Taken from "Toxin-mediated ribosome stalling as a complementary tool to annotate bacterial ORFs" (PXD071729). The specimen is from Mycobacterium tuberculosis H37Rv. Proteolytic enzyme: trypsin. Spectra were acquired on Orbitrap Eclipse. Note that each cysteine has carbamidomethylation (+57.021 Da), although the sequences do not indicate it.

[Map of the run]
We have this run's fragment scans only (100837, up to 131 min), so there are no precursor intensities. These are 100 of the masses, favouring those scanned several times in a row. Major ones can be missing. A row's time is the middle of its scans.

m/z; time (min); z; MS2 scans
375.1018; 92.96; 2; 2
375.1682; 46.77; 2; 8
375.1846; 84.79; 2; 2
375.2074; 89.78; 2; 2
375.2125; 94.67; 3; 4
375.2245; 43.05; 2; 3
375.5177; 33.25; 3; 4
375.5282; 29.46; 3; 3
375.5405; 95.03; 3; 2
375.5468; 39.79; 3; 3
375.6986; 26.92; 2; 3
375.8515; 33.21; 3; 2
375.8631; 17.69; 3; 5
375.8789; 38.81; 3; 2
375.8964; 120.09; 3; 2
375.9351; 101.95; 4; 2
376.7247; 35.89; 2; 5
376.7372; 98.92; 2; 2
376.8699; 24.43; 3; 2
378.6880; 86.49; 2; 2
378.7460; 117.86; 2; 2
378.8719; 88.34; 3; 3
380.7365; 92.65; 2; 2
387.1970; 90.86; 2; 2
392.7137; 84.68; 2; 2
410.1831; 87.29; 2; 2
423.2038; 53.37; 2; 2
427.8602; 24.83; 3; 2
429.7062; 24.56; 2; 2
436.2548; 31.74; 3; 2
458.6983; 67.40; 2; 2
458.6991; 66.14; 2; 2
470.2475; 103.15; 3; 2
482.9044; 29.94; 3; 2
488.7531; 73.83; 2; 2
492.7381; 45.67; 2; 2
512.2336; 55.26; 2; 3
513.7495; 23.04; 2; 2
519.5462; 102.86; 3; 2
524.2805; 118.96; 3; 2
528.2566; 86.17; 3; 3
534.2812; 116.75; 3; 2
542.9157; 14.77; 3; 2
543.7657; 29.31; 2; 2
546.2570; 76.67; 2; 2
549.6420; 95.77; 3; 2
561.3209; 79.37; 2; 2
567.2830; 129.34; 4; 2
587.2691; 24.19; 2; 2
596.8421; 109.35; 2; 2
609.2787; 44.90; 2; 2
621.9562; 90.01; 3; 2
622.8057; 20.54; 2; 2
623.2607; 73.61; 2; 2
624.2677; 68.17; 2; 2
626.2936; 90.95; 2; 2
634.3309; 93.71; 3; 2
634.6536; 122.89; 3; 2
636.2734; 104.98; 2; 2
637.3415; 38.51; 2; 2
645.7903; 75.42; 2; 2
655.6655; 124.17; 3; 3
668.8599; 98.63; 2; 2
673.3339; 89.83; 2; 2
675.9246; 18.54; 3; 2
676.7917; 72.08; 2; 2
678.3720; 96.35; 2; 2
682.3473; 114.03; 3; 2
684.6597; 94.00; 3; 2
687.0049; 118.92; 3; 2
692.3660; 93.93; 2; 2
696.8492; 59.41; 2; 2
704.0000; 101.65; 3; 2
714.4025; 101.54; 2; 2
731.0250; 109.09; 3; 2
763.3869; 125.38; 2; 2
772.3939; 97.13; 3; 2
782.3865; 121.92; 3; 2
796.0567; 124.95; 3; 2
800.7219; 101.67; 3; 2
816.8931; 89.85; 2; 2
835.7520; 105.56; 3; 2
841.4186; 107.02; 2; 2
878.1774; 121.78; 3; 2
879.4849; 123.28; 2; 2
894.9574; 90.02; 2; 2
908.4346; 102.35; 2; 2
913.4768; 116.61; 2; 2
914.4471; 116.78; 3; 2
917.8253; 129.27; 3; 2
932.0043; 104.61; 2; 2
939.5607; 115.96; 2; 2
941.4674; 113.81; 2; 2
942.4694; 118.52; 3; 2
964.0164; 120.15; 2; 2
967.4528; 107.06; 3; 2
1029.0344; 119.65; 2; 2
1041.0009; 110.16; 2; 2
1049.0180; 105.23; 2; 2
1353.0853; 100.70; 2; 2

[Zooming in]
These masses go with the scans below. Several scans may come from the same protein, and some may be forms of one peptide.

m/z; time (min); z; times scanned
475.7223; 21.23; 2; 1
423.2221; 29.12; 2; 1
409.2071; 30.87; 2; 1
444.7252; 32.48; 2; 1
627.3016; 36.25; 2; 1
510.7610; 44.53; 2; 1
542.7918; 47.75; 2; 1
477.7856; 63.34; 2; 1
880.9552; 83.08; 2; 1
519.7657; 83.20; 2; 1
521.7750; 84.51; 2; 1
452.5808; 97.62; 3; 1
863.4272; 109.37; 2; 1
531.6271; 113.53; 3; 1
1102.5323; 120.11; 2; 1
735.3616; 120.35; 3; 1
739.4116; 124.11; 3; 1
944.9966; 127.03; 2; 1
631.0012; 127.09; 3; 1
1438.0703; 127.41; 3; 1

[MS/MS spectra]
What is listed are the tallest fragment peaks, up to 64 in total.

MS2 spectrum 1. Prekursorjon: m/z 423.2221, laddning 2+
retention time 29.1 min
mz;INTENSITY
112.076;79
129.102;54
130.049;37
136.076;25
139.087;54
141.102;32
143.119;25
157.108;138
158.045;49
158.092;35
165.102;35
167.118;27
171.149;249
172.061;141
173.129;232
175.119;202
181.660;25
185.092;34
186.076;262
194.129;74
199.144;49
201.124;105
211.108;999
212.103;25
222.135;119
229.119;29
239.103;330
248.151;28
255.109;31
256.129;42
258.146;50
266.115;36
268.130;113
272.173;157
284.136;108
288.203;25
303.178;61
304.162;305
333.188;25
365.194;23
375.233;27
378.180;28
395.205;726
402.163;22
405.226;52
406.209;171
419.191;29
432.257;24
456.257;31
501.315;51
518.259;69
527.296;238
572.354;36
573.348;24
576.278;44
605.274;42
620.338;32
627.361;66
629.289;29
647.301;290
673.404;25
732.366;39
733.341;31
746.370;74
Candidates, best first:
- VVEVDER - 99%
Source protein: Probable 5-oxoprolinase OplA (5-oxo-L-prolinase) (Pyroglutamase) (5-OPASE) (oplA, P95223)
Ion assignments:
175.119 → y(1)
304.162 → y(2)
419.191 → y(3)
518.259 → y(4)
647.301 → y(5)
746.370 → y(6)
199.144 → b(2)
157.108 → y(1)-18
158.092 → y(1)-17
402.163 → y(3)-17
629.289 → y(5)-18
171.149 → a(2)

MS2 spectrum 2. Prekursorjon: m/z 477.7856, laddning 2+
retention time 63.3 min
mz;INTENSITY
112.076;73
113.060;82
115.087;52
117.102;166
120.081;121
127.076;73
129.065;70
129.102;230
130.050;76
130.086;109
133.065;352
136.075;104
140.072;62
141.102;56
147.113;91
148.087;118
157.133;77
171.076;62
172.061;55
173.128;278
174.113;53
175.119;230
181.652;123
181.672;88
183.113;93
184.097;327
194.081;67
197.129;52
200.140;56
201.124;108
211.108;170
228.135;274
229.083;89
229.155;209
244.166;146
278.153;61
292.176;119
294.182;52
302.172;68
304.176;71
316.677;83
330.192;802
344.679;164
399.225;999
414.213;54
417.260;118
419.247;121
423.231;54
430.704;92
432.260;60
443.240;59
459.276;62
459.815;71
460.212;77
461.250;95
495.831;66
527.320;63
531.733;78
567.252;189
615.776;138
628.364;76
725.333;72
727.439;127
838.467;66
Candidates, best first:
- VQVTKPPVS - 99%
Source protein: Lipoarabinomannan carrier protein LprG (lprG, P9WK45)
Ion assignments:
302.172 → y(3)
399.225 → y(4)
527.320 → y(5)
628.364 → y(6)
727.439 → y(7)
228.135 → b(2)
838.467 → y(8)-17
419.247 → y(8)-18^2
211.108 → b(2)-17
200.140 → a(2)
294.182 → internal-PPV

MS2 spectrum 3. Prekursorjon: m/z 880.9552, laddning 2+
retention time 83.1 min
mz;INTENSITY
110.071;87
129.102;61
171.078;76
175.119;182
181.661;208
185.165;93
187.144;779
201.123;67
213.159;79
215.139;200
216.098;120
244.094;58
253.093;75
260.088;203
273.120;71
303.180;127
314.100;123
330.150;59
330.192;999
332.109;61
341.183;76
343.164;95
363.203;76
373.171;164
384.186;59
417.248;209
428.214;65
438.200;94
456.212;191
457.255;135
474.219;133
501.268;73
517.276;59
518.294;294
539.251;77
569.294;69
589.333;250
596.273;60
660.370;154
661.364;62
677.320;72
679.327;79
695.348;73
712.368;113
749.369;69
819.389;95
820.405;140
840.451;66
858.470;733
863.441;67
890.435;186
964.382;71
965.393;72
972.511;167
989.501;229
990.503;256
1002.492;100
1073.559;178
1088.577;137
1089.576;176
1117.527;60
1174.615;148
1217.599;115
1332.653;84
Candidates, best first:
- TLSGDLTTNPTAATGNVK - 99%
Source protein: Lipoarabinomannan carrier protein LprG (lprG, P9WK45)
Ion assignments:
417.248 → y(4)
518.294 → y(5)
589.333 → y(6)
660.370 → y(7)
858.470 → y(9)
972.511 → y(10)
1073.559 → y(11)
1174.615 → y(12)
215.139 → b(2)
474.219 → b(5)
129.102 → y(1)-18
501.268 → y(5)-17
840.451 → y(9)-18
341.183 → b(4)-18
456.212 → b(5)-18
569.294 → b(6)-18
187.144 → a(2)
260.088 → internal-SGD
273.120 → internal-TGN
373.171 → internal-LSGD
384.186 → internal-NPTA
Likely interfering peptide: LVSQNEVVAAANAESTR (2+), giving y(1) 175.119, b(2) 213.159, y(3) 363.203, y(6) 677.320, y(9) 890.435, y(10) 989.501, y(11) 1088.577

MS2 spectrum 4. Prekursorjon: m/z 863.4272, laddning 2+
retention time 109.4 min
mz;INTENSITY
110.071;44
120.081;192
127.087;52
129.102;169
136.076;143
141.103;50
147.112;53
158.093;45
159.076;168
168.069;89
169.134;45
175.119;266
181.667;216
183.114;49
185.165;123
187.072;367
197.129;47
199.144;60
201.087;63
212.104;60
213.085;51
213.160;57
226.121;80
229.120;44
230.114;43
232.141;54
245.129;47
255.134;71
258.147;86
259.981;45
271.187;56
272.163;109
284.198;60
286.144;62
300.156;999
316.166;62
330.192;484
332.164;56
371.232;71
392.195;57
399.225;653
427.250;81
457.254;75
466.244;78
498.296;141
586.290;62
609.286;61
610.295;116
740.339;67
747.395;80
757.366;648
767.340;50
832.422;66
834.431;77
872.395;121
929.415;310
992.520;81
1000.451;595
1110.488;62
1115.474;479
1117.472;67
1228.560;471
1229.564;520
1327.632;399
Candidates, best first:
- DALVVIDAGDFGSYAGR - 99%
Source protein: Acetolactate synthase large subunit IlvG (ilvG, P9WG39)
Ion assignments:
175.119 → y(1)
232.141 → y(2)
466.244 → y(4)
610.295 → y(6)
757.366 → y(7)
872.395 → y(8)
929.415 → y(9)
1000.451 → y(10)
1115.474 → y(11)
1228.560 → y(12)
1327.632 → y(13)
187.072 → b(2)
300.156 → b(3)
399.225 → b(4)
498.296 → b(5)
158.093 → y(1)-17
740.339 → y(7)-17
159.076 → a(2)
272.163 → a(3)
371.232 → a(4)
185.165 → internal-LV-28
199.144 → internal-VV
213.160 → internal-LV
229.120 → internal-ID
284.198 → internal-ALV
120.081 → F immonium
136.076 → Y immonium
1229.564 → y(12) M+1

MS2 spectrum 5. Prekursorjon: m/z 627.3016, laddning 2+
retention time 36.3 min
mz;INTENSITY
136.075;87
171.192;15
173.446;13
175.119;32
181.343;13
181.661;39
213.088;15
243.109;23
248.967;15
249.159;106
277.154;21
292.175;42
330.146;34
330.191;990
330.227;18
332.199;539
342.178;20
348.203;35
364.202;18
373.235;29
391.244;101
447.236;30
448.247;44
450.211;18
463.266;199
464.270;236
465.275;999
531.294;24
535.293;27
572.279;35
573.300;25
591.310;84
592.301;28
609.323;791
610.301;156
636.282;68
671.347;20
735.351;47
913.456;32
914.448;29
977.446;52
Candidates, best first:
- YINQVADQM[Oxidation]R - 90%
Source protein: Probable 5-oxoprolinase OplA (5-oxo-L-prolinase) (Pyroglutamase) (5-OPASE) (oplA, P95223)
Ion assignments:
175.119 → y(1)
450.211 → y(3)
636.282 → y(5)
735.351 → y(6)
977.446 → y(8)
277.154 → b(2)
572.279 → y(5)-64
913.456 → y(8)-64
671.347 → b(6)-18
914.448 → b(8)-18
249.159 → a(2)
136.075 → Y immonium

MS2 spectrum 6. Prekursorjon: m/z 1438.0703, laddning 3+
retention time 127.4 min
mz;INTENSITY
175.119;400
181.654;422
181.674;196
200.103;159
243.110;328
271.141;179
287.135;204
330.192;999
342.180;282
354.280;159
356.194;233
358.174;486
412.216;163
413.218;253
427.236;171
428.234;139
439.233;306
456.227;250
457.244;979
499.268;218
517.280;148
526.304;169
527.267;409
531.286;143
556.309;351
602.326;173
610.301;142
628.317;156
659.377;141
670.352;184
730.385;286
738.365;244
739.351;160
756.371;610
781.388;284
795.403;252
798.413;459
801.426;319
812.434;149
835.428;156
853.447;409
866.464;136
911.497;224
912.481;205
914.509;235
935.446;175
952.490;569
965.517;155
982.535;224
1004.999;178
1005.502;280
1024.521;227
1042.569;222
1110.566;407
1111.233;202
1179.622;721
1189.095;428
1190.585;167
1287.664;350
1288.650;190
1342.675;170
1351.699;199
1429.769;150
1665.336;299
Candidates, best first:
- VSAQAVNQIAPPFN[Deamidated]ATQPVPATVWIQETGDHQLAQAQLDR via the M+1 peak - 45%
- VSAQAVNQIAPPFNATQ[Deamidated]PVPATVWIQETGDHQLAQAQLDR via the M+1 peak - 20%
- VSAQAVNQIAPPFNATQPVPATVWIQETGDHQLAQAQLDR via the M+2 peak - 15%
- VSAQAVNQIAPPFNATQPVPATVWIQ[Deamidated]ETGDHQLAQAQLDR via the M+1 peak - 5%
Deamidation and a 13C precursor both add about 1 Da.
Source protein: Lipoarabinomannan carrier protein LprG (lprG, P9WK45)
Ion assignments for the first candidate:
175.119 → y(1)
531.286 → y(4)
602.326 → y(5)
730.385 → y(6)
801.426 → y(7)
914.509 → y(8)
1042.569 → y(9)
1179.622 → y(10)
1004.999 → y(17)^2
1189.095 → y(21)^2
1665.336 → y(30)^2
457.244 → b(5)
556.309 → b(6)
670.352 → b(7)
798.413 → b(8)
911.497 → b(9)
982.535 → b(10)
1342.675 → y(24)-17^2
439.233 → b(5)-18
781.388 → b(8)-17
965.517 → b(10)-17
271.141 → internal-AQA
287.135 → internal-SAQ
342.180 → internal-VNQ
356.194 → internal-NQI
358.174 → internal-SAQA
413.218 → internal-QAVN
428.234 → internal-WIQ
1005.502 → y(17)^2 M+1

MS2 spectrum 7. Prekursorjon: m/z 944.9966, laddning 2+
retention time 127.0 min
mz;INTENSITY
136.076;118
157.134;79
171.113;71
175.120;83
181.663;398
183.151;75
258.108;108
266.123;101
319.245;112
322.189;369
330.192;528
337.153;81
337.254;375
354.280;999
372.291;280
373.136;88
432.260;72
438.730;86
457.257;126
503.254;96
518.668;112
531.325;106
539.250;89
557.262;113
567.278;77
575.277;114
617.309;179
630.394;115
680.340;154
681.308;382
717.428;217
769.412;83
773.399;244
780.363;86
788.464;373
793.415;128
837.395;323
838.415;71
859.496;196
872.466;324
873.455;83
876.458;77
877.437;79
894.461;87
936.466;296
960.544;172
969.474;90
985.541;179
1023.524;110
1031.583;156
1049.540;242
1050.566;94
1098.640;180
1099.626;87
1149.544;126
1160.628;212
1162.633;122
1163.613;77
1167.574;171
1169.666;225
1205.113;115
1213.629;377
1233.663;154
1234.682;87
Candidates, best first:
- ALGEADVALIVGVPM[Oxidation]DFR - 99%
Source protein: Acetolactate synthase large subunit IlvG (ilvG, P9WG39)
Ion assignments:
175.120 → y(1)
322.189 → y(2)
681.308 → y(5)
780.363 → y(6)
837.395 → y(7)
936.466 → y(8)
1049.540 → y(9)
1162.633 → y(10)
1233.663 → y(11)
557.262 → b(6)
617.309 → y(5)-64
773.399 → y(7)-64
872.466 → y(8)-64
1098.640 → y(10)-64
1169.666 → y(11)-64
539.250 → b(6)-18
157.134 → a(2)
258.108 → internal-GEA
373.136 → internal-GEAD

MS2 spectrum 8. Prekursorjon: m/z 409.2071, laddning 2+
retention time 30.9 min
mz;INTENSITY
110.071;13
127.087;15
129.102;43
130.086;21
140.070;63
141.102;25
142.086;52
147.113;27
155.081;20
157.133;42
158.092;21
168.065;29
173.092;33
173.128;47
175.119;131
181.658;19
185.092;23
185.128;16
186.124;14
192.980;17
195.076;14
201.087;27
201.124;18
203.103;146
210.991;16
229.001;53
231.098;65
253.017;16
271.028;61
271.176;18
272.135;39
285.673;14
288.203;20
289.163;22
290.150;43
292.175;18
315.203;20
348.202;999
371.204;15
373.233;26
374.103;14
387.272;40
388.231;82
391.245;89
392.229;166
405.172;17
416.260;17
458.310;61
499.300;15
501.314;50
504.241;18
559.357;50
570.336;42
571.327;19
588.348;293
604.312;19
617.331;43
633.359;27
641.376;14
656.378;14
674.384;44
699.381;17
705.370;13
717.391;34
Candidates, best first:
- AELVDDR - 90%
Source protein: Acetolactate synthase large subunit IlvG (ilvG, P9WG39)
Ion assignments:
175.119 → y(1)
290.150 → y(2)
405.172 → y(3)
504.241 → y(4)
617.331 → y(5)
201.087 → b(2)
158.092 → y(1)-17
272.135 → y(2)-18
173.092 → a(2)

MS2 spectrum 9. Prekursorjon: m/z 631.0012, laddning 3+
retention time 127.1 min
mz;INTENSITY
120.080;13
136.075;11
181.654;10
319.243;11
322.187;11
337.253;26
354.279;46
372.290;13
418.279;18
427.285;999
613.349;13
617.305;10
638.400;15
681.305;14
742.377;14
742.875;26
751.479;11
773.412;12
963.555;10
Candidates, best first: not identified

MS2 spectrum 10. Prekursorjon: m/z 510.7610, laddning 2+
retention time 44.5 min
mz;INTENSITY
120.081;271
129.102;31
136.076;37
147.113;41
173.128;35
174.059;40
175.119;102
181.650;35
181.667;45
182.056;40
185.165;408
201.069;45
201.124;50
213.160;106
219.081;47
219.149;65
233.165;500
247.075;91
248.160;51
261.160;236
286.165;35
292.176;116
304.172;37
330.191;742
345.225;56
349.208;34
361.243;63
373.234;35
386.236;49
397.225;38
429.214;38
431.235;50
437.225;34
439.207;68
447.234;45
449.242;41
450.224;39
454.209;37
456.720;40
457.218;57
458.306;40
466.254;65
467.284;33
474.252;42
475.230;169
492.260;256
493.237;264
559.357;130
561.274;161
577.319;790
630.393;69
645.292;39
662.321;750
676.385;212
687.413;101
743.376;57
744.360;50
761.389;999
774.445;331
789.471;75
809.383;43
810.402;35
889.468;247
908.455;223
Candidates, best first:
- MDSGATIAVR - 90%
Source protein: Probable 5-oxoprolinase OplA (5-oxo-L-prolinase) (Pyroglutamase) (5-OPASE) (oplA, P95223)
Ion assignments:
175.119 → y(1)
345.225 → y(3)
458.306 → y(4)
559.357 → y(5)
630.393 → y(6)
687.413 → y(7)
774.445 → y(8)
889.468 → y(9)
247.075 → b(2)
219.081 → a(2)
Likely interfering peptide: LFVTNNASR (2+), giving b(2) 261.160, y(4) 447.234, y(5) 561.274, y(6) 662.321, y(7) 761.389, y(8) 908.455

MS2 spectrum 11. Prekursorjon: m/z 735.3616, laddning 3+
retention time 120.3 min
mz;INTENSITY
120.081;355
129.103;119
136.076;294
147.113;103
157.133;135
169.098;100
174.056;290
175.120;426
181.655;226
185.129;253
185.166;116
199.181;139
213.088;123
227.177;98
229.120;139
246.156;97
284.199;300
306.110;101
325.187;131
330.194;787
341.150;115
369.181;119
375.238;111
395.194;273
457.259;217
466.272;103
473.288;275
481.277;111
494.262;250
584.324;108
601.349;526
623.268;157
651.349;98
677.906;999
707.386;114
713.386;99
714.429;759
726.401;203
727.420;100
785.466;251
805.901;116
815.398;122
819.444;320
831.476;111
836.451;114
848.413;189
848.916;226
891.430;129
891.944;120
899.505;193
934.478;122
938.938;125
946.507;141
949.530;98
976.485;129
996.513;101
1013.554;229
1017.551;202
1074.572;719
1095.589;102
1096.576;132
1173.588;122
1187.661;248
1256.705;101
Candidates, best first:
- PSPNLPPGFDFTDPAIYAER - 90%
Source protein: Steroid C26-monooxygenase (cyp125, P9WPP1)
Ion assignments:
175.120 → y(1)
651.349 → y(5)
819.444 → y(7)
934.478 → y(8)
848.413 → y(15)^2
120.081 → F immonium
136.076 → Y immonium
848.916 → y(15)^2 M+1

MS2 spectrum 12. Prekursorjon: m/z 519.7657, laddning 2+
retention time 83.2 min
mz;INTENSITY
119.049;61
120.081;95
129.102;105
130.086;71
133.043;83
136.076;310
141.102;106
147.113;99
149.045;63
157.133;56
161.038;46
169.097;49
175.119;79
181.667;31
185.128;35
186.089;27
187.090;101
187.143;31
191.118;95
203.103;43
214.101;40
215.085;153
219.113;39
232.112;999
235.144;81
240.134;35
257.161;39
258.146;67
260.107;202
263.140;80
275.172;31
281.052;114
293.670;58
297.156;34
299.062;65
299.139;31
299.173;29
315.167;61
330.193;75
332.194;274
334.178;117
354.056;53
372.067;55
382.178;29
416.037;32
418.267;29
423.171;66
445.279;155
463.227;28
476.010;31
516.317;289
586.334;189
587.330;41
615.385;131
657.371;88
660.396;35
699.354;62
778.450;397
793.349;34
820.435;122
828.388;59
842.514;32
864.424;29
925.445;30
Candidates, best first:
- LPEYYPTR - 90%
Source protein: Histidine N-alpha-methyltransferase (egtD, P9WN47)
Ion assignments:
175.119 → y(1)
699.354 → y(5)
828.388 → y(6)
925.445 → y(7)
463.227 → y(7)^2
864.424 → b(7)
136.076 → Y immonium
Likely interfering peptide: CVYVAIGQK (2+), giving y(1) 147.113, b(2) 260.107, y(2) 275.172, y(3) 332.194, b(3) 423.171, y(4) 445.279, y(5) 516.317, y(6) 615.385, y(7) 778.450

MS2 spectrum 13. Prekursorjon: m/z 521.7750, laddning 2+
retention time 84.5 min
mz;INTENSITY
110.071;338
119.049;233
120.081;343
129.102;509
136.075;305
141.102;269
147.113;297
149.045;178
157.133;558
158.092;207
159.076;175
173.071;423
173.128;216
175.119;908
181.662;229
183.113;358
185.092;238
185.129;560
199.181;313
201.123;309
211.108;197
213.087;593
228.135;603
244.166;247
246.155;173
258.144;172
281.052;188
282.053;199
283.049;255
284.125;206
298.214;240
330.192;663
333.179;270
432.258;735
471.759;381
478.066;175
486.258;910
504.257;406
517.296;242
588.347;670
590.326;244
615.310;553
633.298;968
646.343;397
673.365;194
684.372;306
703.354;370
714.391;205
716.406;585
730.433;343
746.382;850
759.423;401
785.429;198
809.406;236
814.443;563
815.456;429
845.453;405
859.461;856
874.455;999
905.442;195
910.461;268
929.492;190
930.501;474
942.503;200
Candidates, best first:
- APDLEALGEK - 99%
Source protein: Probable 5-oxoprolinase OplA (5-oxo-L-prolinase) (Pyroglutamase) (5-OPASE) (oplA, P95223)
Ion assignments:
147.113 → y(1)
333.179 → y(3)
517.296 → y(5)
646.343 → y(6)
759.423 → y(7)
874.455 → y(8)
486.258 → y(9)^2
284.125 → b(3)
129.102 → y(1)-18
258.144 → y(2)-18
141.102 → a(2)

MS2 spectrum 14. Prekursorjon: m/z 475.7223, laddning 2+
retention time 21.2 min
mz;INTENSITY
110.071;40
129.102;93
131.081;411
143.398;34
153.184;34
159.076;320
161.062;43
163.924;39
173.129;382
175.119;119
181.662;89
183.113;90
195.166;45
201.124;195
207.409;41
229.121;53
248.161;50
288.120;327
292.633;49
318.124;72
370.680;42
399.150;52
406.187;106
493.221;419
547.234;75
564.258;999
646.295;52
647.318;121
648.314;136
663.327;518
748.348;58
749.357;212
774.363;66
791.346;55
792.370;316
Candidates, best first:
- SAEVASACR - 99%
Source protein: Histidine N-alpha-methyltransferase (egtD, P9WN47)
Ion assignments:
175.119 → y(1)
406.187 → y(3)
493.221 → y(4)
564.258 → y(5)
663.327 → y(6)
792.370 → y(7)
159.076 → b(2)
288.120 → b(3)
318.124 → y(2)-17
547.234 → y(5)-17
646.295 → y(6)-17
774.363 → y(7)-18
131.081 → a(2)
201.124 → internal-EV-28
229.121 → internal-EV

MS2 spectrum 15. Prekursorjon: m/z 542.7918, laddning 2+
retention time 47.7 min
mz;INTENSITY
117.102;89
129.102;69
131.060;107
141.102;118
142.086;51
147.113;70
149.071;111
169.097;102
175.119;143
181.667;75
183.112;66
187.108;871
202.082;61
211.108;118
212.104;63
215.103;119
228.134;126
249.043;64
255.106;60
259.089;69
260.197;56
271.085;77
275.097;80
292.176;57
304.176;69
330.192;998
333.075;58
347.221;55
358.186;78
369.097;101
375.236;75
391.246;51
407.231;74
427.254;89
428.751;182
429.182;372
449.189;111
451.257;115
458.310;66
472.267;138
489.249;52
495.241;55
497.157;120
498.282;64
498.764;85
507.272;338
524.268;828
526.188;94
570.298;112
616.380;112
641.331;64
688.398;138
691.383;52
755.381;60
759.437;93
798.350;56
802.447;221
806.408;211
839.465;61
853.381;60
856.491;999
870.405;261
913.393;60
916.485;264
Candidates, best first:
- APNGEQILSR - 99%
Source protein: Possible penicillin-binding protein (Rv1730c, P71988)
Ion assignments:
175.119 → y(1)
375.236 → y(3)
616.380 → y(5)
802.447 → y(7)
916.485 → y(8)
507.272 → y(9)^2
169.097 → b(2)
498.764 → y(9)-17^2
806.408 → b(8)-17
141.102 → a(2)
Likely interfering peptide: DVDNAYM[Oxidation]IK (2+), giving y(1) 147.113, b(2) 215.103, y(2) 260.197, y(3) 407.231, y(4) 570.298, y(5) 641.331, y(6) 755.381, y(7) 870.405

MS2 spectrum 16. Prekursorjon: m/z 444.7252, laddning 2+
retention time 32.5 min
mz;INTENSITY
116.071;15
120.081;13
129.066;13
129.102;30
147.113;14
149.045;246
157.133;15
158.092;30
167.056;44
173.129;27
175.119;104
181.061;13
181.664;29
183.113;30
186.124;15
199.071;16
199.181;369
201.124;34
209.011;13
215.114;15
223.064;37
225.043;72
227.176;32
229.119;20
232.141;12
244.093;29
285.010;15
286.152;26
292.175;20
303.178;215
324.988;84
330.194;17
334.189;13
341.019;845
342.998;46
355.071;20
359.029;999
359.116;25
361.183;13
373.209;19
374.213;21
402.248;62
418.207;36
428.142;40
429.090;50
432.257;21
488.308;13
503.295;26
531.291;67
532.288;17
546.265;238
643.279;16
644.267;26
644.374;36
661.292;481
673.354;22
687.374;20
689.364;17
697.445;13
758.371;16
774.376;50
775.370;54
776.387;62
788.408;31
Candidates, best first:
- EDIEVQR - 90%
Source protein: Steroid C26-monooxygenase (cyp125, P9WPP1)
Ion assignments:
175.119 → y(1)
303.178 → y(2)
402.248 → y(3)
531.291 → y(4)
644.374 → y(5)
158.092 → y(1)-17
286.152 → y(2)-17
Likely interfering peptide: LIDGADAGR (2+), giving b(2) 227.176, y(2) 232.141, y(4) 418.207, y(6) 546.265, y(7) 661.292, y(8) 774.376

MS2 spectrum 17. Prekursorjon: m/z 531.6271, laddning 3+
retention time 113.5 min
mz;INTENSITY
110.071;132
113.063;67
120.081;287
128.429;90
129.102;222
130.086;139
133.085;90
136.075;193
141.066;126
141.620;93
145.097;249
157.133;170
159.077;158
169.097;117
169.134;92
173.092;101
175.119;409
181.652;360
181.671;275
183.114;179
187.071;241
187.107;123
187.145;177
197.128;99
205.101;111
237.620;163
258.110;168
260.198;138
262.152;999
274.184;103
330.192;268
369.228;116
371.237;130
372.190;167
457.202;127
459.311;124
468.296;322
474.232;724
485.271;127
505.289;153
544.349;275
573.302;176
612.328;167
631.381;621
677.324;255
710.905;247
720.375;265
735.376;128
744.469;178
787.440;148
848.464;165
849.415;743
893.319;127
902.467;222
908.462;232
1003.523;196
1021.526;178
Candidates, best first:
- TALRDYELSGVQIK - 90%
Source protein: Steroid C26-monooxygenase (cyp125, P9WPP1)
Ion assignments:
260.198 → y(2)
544.349 → y(5)
631.381 → y(6)
744.469 → y(7)
710.905 → y(12)^2
173.092 → b(2)
720.375 → b(6)
849.415 → b(7)
129.102 → y(1)-18
130.086 → y(1)-17
371.237 → y(3)-17
145.097 → a(2)
372.190 → internal-SGVQ
136.075 → Y immonium

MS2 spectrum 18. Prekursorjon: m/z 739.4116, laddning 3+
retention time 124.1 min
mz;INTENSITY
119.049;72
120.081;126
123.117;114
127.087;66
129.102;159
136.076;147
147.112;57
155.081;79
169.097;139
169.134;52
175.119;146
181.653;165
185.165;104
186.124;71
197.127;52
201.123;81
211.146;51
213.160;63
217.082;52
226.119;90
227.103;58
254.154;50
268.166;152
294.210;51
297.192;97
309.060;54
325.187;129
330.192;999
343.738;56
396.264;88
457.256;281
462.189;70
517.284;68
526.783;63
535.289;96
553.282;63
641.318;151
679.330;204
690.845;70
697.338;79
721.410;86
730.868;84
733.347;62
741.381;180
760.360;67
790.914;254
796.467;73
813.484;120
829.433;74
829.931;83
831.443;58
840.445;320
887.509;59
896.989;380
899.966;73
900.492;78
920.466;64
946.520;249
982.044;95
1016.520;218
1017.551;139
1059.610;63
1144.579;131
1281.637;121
Candidates, best first:
- VGPAVLVVTVHQGQNEAAALSR - 99%
Source protein: Possible membrane-anchored thioredoxin-like protein (Thiol-disulfide interchange related protein) (Rv3673c, I6YGW6)
Ion assignments:
175.119 → y(1)
831.443 → y(8)
1016.520 → y(10)
1144.579 → y(11)
1281.637 → y(12)
641.318 → y(12)^2
690.845 → y(13)^2
741.381 → y(14)^2
790.914 → y(15)^2
840.445 → y(16)^2
896.989 → y(17)^2
946.520 → y(18)^2
982.044 → y(19)^2
254.154 → b(3)
325.187 → b(4)
129.102 → a(2)
297.192 → a(4)
226.119 → internal-GPA
268.166 → internal-PAV

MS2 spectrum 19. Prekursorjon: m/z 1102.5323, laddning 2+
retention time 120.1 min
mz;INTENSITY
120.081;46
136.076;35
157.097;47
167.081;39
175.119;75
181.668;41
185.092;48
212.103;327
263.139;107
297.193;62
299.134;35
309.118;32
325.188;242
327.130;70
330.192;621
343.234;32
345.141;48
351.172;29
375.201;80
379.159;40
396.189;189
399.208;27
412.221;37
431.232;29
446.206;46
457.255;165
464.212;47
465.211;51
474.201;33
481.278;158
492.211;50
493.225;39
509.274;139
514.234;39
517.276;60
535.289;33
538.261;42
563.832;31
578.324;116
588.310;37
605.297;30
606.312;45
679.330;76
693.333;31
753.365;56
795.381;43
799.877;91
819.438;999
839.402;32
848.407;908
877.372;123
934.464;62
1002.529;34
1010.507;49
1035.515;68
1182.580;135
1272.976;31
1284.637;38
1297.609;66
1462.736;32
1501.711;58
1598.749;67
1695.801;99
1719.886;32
The same neutral mass as scan 11, in a different charge state and at about the same time. The peaks in common include that scan's y(1), y(7), y(8) and y(15)^2.
Candidates, best first:
- PSPNLPPGFDFTDPAIYAER - 99%
Source protein: Steroid C26-monooxygenase (cyp125, P9WPP1)
Ion assignments:
175.119 → y(1)
375.201 → y(3)
538.261 → y(4)
819.438 → y(7)
934.464 → y(8)
1035.515 → y(9)
1182.580 → y(10)
1297.609 → y(11)
1501.711 → y(13)
1598.749 → y(14)
799.877 → y(14)^2
1695.801 → y(15)
848.407 → y(15)^2
1010.507 → y(18)^2
185.092 → b(2)
396.189 → b(4)
509.274 → b(5)
839.402 → y(15)-18^2
167.081 → b(2)-18
379.159 → b(4)-17
588.310 → b(6)-18
157.097 → a(2)
481.278 → a(5)
212.103 → internal-PN
299.134 → internal-SPN
325.188 → internal-PNL
412.221 → internal-SPNL
514.234 → internal-PPGFD
120.081 → F immonium
136.076 → Y immonium

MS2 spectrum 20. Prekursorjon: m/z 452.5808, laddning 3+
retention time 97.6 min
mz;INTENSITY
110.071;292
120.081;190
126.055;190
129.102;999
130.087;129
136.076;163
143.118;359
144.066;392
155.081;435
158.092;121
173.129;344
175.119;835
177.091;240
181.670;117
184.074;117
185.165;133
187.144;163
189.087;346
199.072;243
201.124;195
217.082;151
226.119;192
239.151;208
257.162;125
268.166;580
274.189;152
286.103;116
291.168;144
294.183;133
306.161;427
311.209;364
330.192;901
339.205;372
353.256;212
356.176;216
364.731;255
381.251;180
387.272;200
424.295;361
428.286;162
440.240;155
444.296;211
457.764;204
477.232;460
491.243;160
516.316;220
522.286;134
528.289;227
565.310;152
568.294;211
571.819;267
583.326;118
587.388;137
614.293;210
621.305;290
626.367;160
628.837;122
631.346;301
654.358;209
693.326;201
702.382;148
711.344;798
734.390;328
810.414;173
Candidates, best first:
- VRPETAADEIVR - 99%
Source protein: Steroid C26-monooxygenase (cyp125, P9WPP1)
Ion assignments:
175.119 → y(1)
274.189 → y(2)
387.272 → y(3)
516.316 → y(4)
631.346 → y(5)
702.382 → y(6)
628.837 → y(11)^2
583.326 → b(5)
654.358 → b(6)
158.092 → y(1)-17
257.162 → y(2)-17
239.151 → b(2)-17
120.081 → b(2)-17^2
565.310 → b(5)-18
626.367 → a(6)
Likely interfering peptide: DTSLKVPHGESGK (3+), giving b(2) 217.082, y(3) 291.168, y(5) 477.232, y(6) 614.293, y(7) 711.344, y(8) 810.414

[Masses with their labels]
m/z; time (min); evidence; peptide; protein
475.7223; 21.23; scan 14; SAEVASACR; egtD
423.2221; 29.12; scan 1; VVEVDER; oplA
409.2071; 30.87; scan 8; AELVDDR; ilvG
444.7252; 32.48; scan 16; EDIEVQR; cyp125
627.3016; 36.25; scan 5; YINQVADQM[Oxidation]R; oplA
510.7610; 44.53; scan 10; MDSGATIAVR; oplA
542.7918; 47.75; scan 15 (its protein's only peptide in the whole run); APNGEQILSR; Possible penicillin-binding protein (P71988) (rests on one peptide)
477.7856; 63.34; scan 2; VQVTKPPVS; lprG
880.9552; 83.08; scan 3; TLSGDLTTNPTAATGNVK; lprG
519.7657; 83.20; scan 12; LPEYYPTR; egtD
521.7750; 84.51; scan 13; APDLEALGEK; oplA
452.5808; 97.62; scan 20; VRPETAADEIVR; cyp125
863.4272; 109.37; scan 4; DALVVIDAGDFGSYAGR; ilvG
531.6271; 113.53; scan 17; TALRDYELSGVQIK; cyp125
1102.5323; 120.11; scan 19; PSPNLPPGFDFTDPAIYAER; cyp125
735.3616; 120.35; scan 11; PSPNLPPGFDFTDPAIYAER; cyp125
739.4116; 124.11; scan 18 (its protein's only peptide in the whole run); VGPAVLVVTVHQGQNEAAALSR; Possible membrane-anchored thioredoxin-like protein (Thiol-disulfide interchange related protein) (I6YGW6) (rests on one peptide)
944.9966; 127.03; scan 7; ALGEADVALIVGVPM[Oxidation]DFR; ilvG
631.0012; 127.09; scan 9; not assigned; -
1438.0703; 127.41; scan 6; VSAQAVNQIAPPFN[Deamidated]ATQPVPATVWIQETGDHQLAQAQLDR via the M+1 peak (uncertain); lprG

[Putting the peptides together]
- Scans 1, 5, 10 and 13: 4 peptides of Probable 5-oxoprolinase OplA (5-oxo-L-prolinase) (Pyroglutamase) (5-OPASE) (oplA, P95223). These scans cover residues 121-127, 137-146, 219-228 and 935-944 of its 1209 residues.
- Scans 2, 3 and 6: 3 peptides of Lipoarabinomannan carrier protein LprG (lprG, P9WK45). These scans cover residues 75-92, 172-211 and 228-236 of its 236 residues.
- Scans 4, 7 and 8: 3 peptides of Acetolactate synthase large subunit IlvG (ilvG, P9WG39). These scans cover residues 265-282, 354-360 and 379-395 of its 547 residues.
- Scans 11, 16, 17, 19 and 20: 4 peptides of Steroid C26-monooxygenase (cyp125, P9WPP1). These scans cover residues 18-37, 107-113, 297-308 and 319-332 of its 433 residues.
- Scans 12 and 14: 2 peptides of Histidine N-alpha-methyltransferase (egtD, P9WN47). These scans cover residues 53-60 and 70-78 of its 321 residues.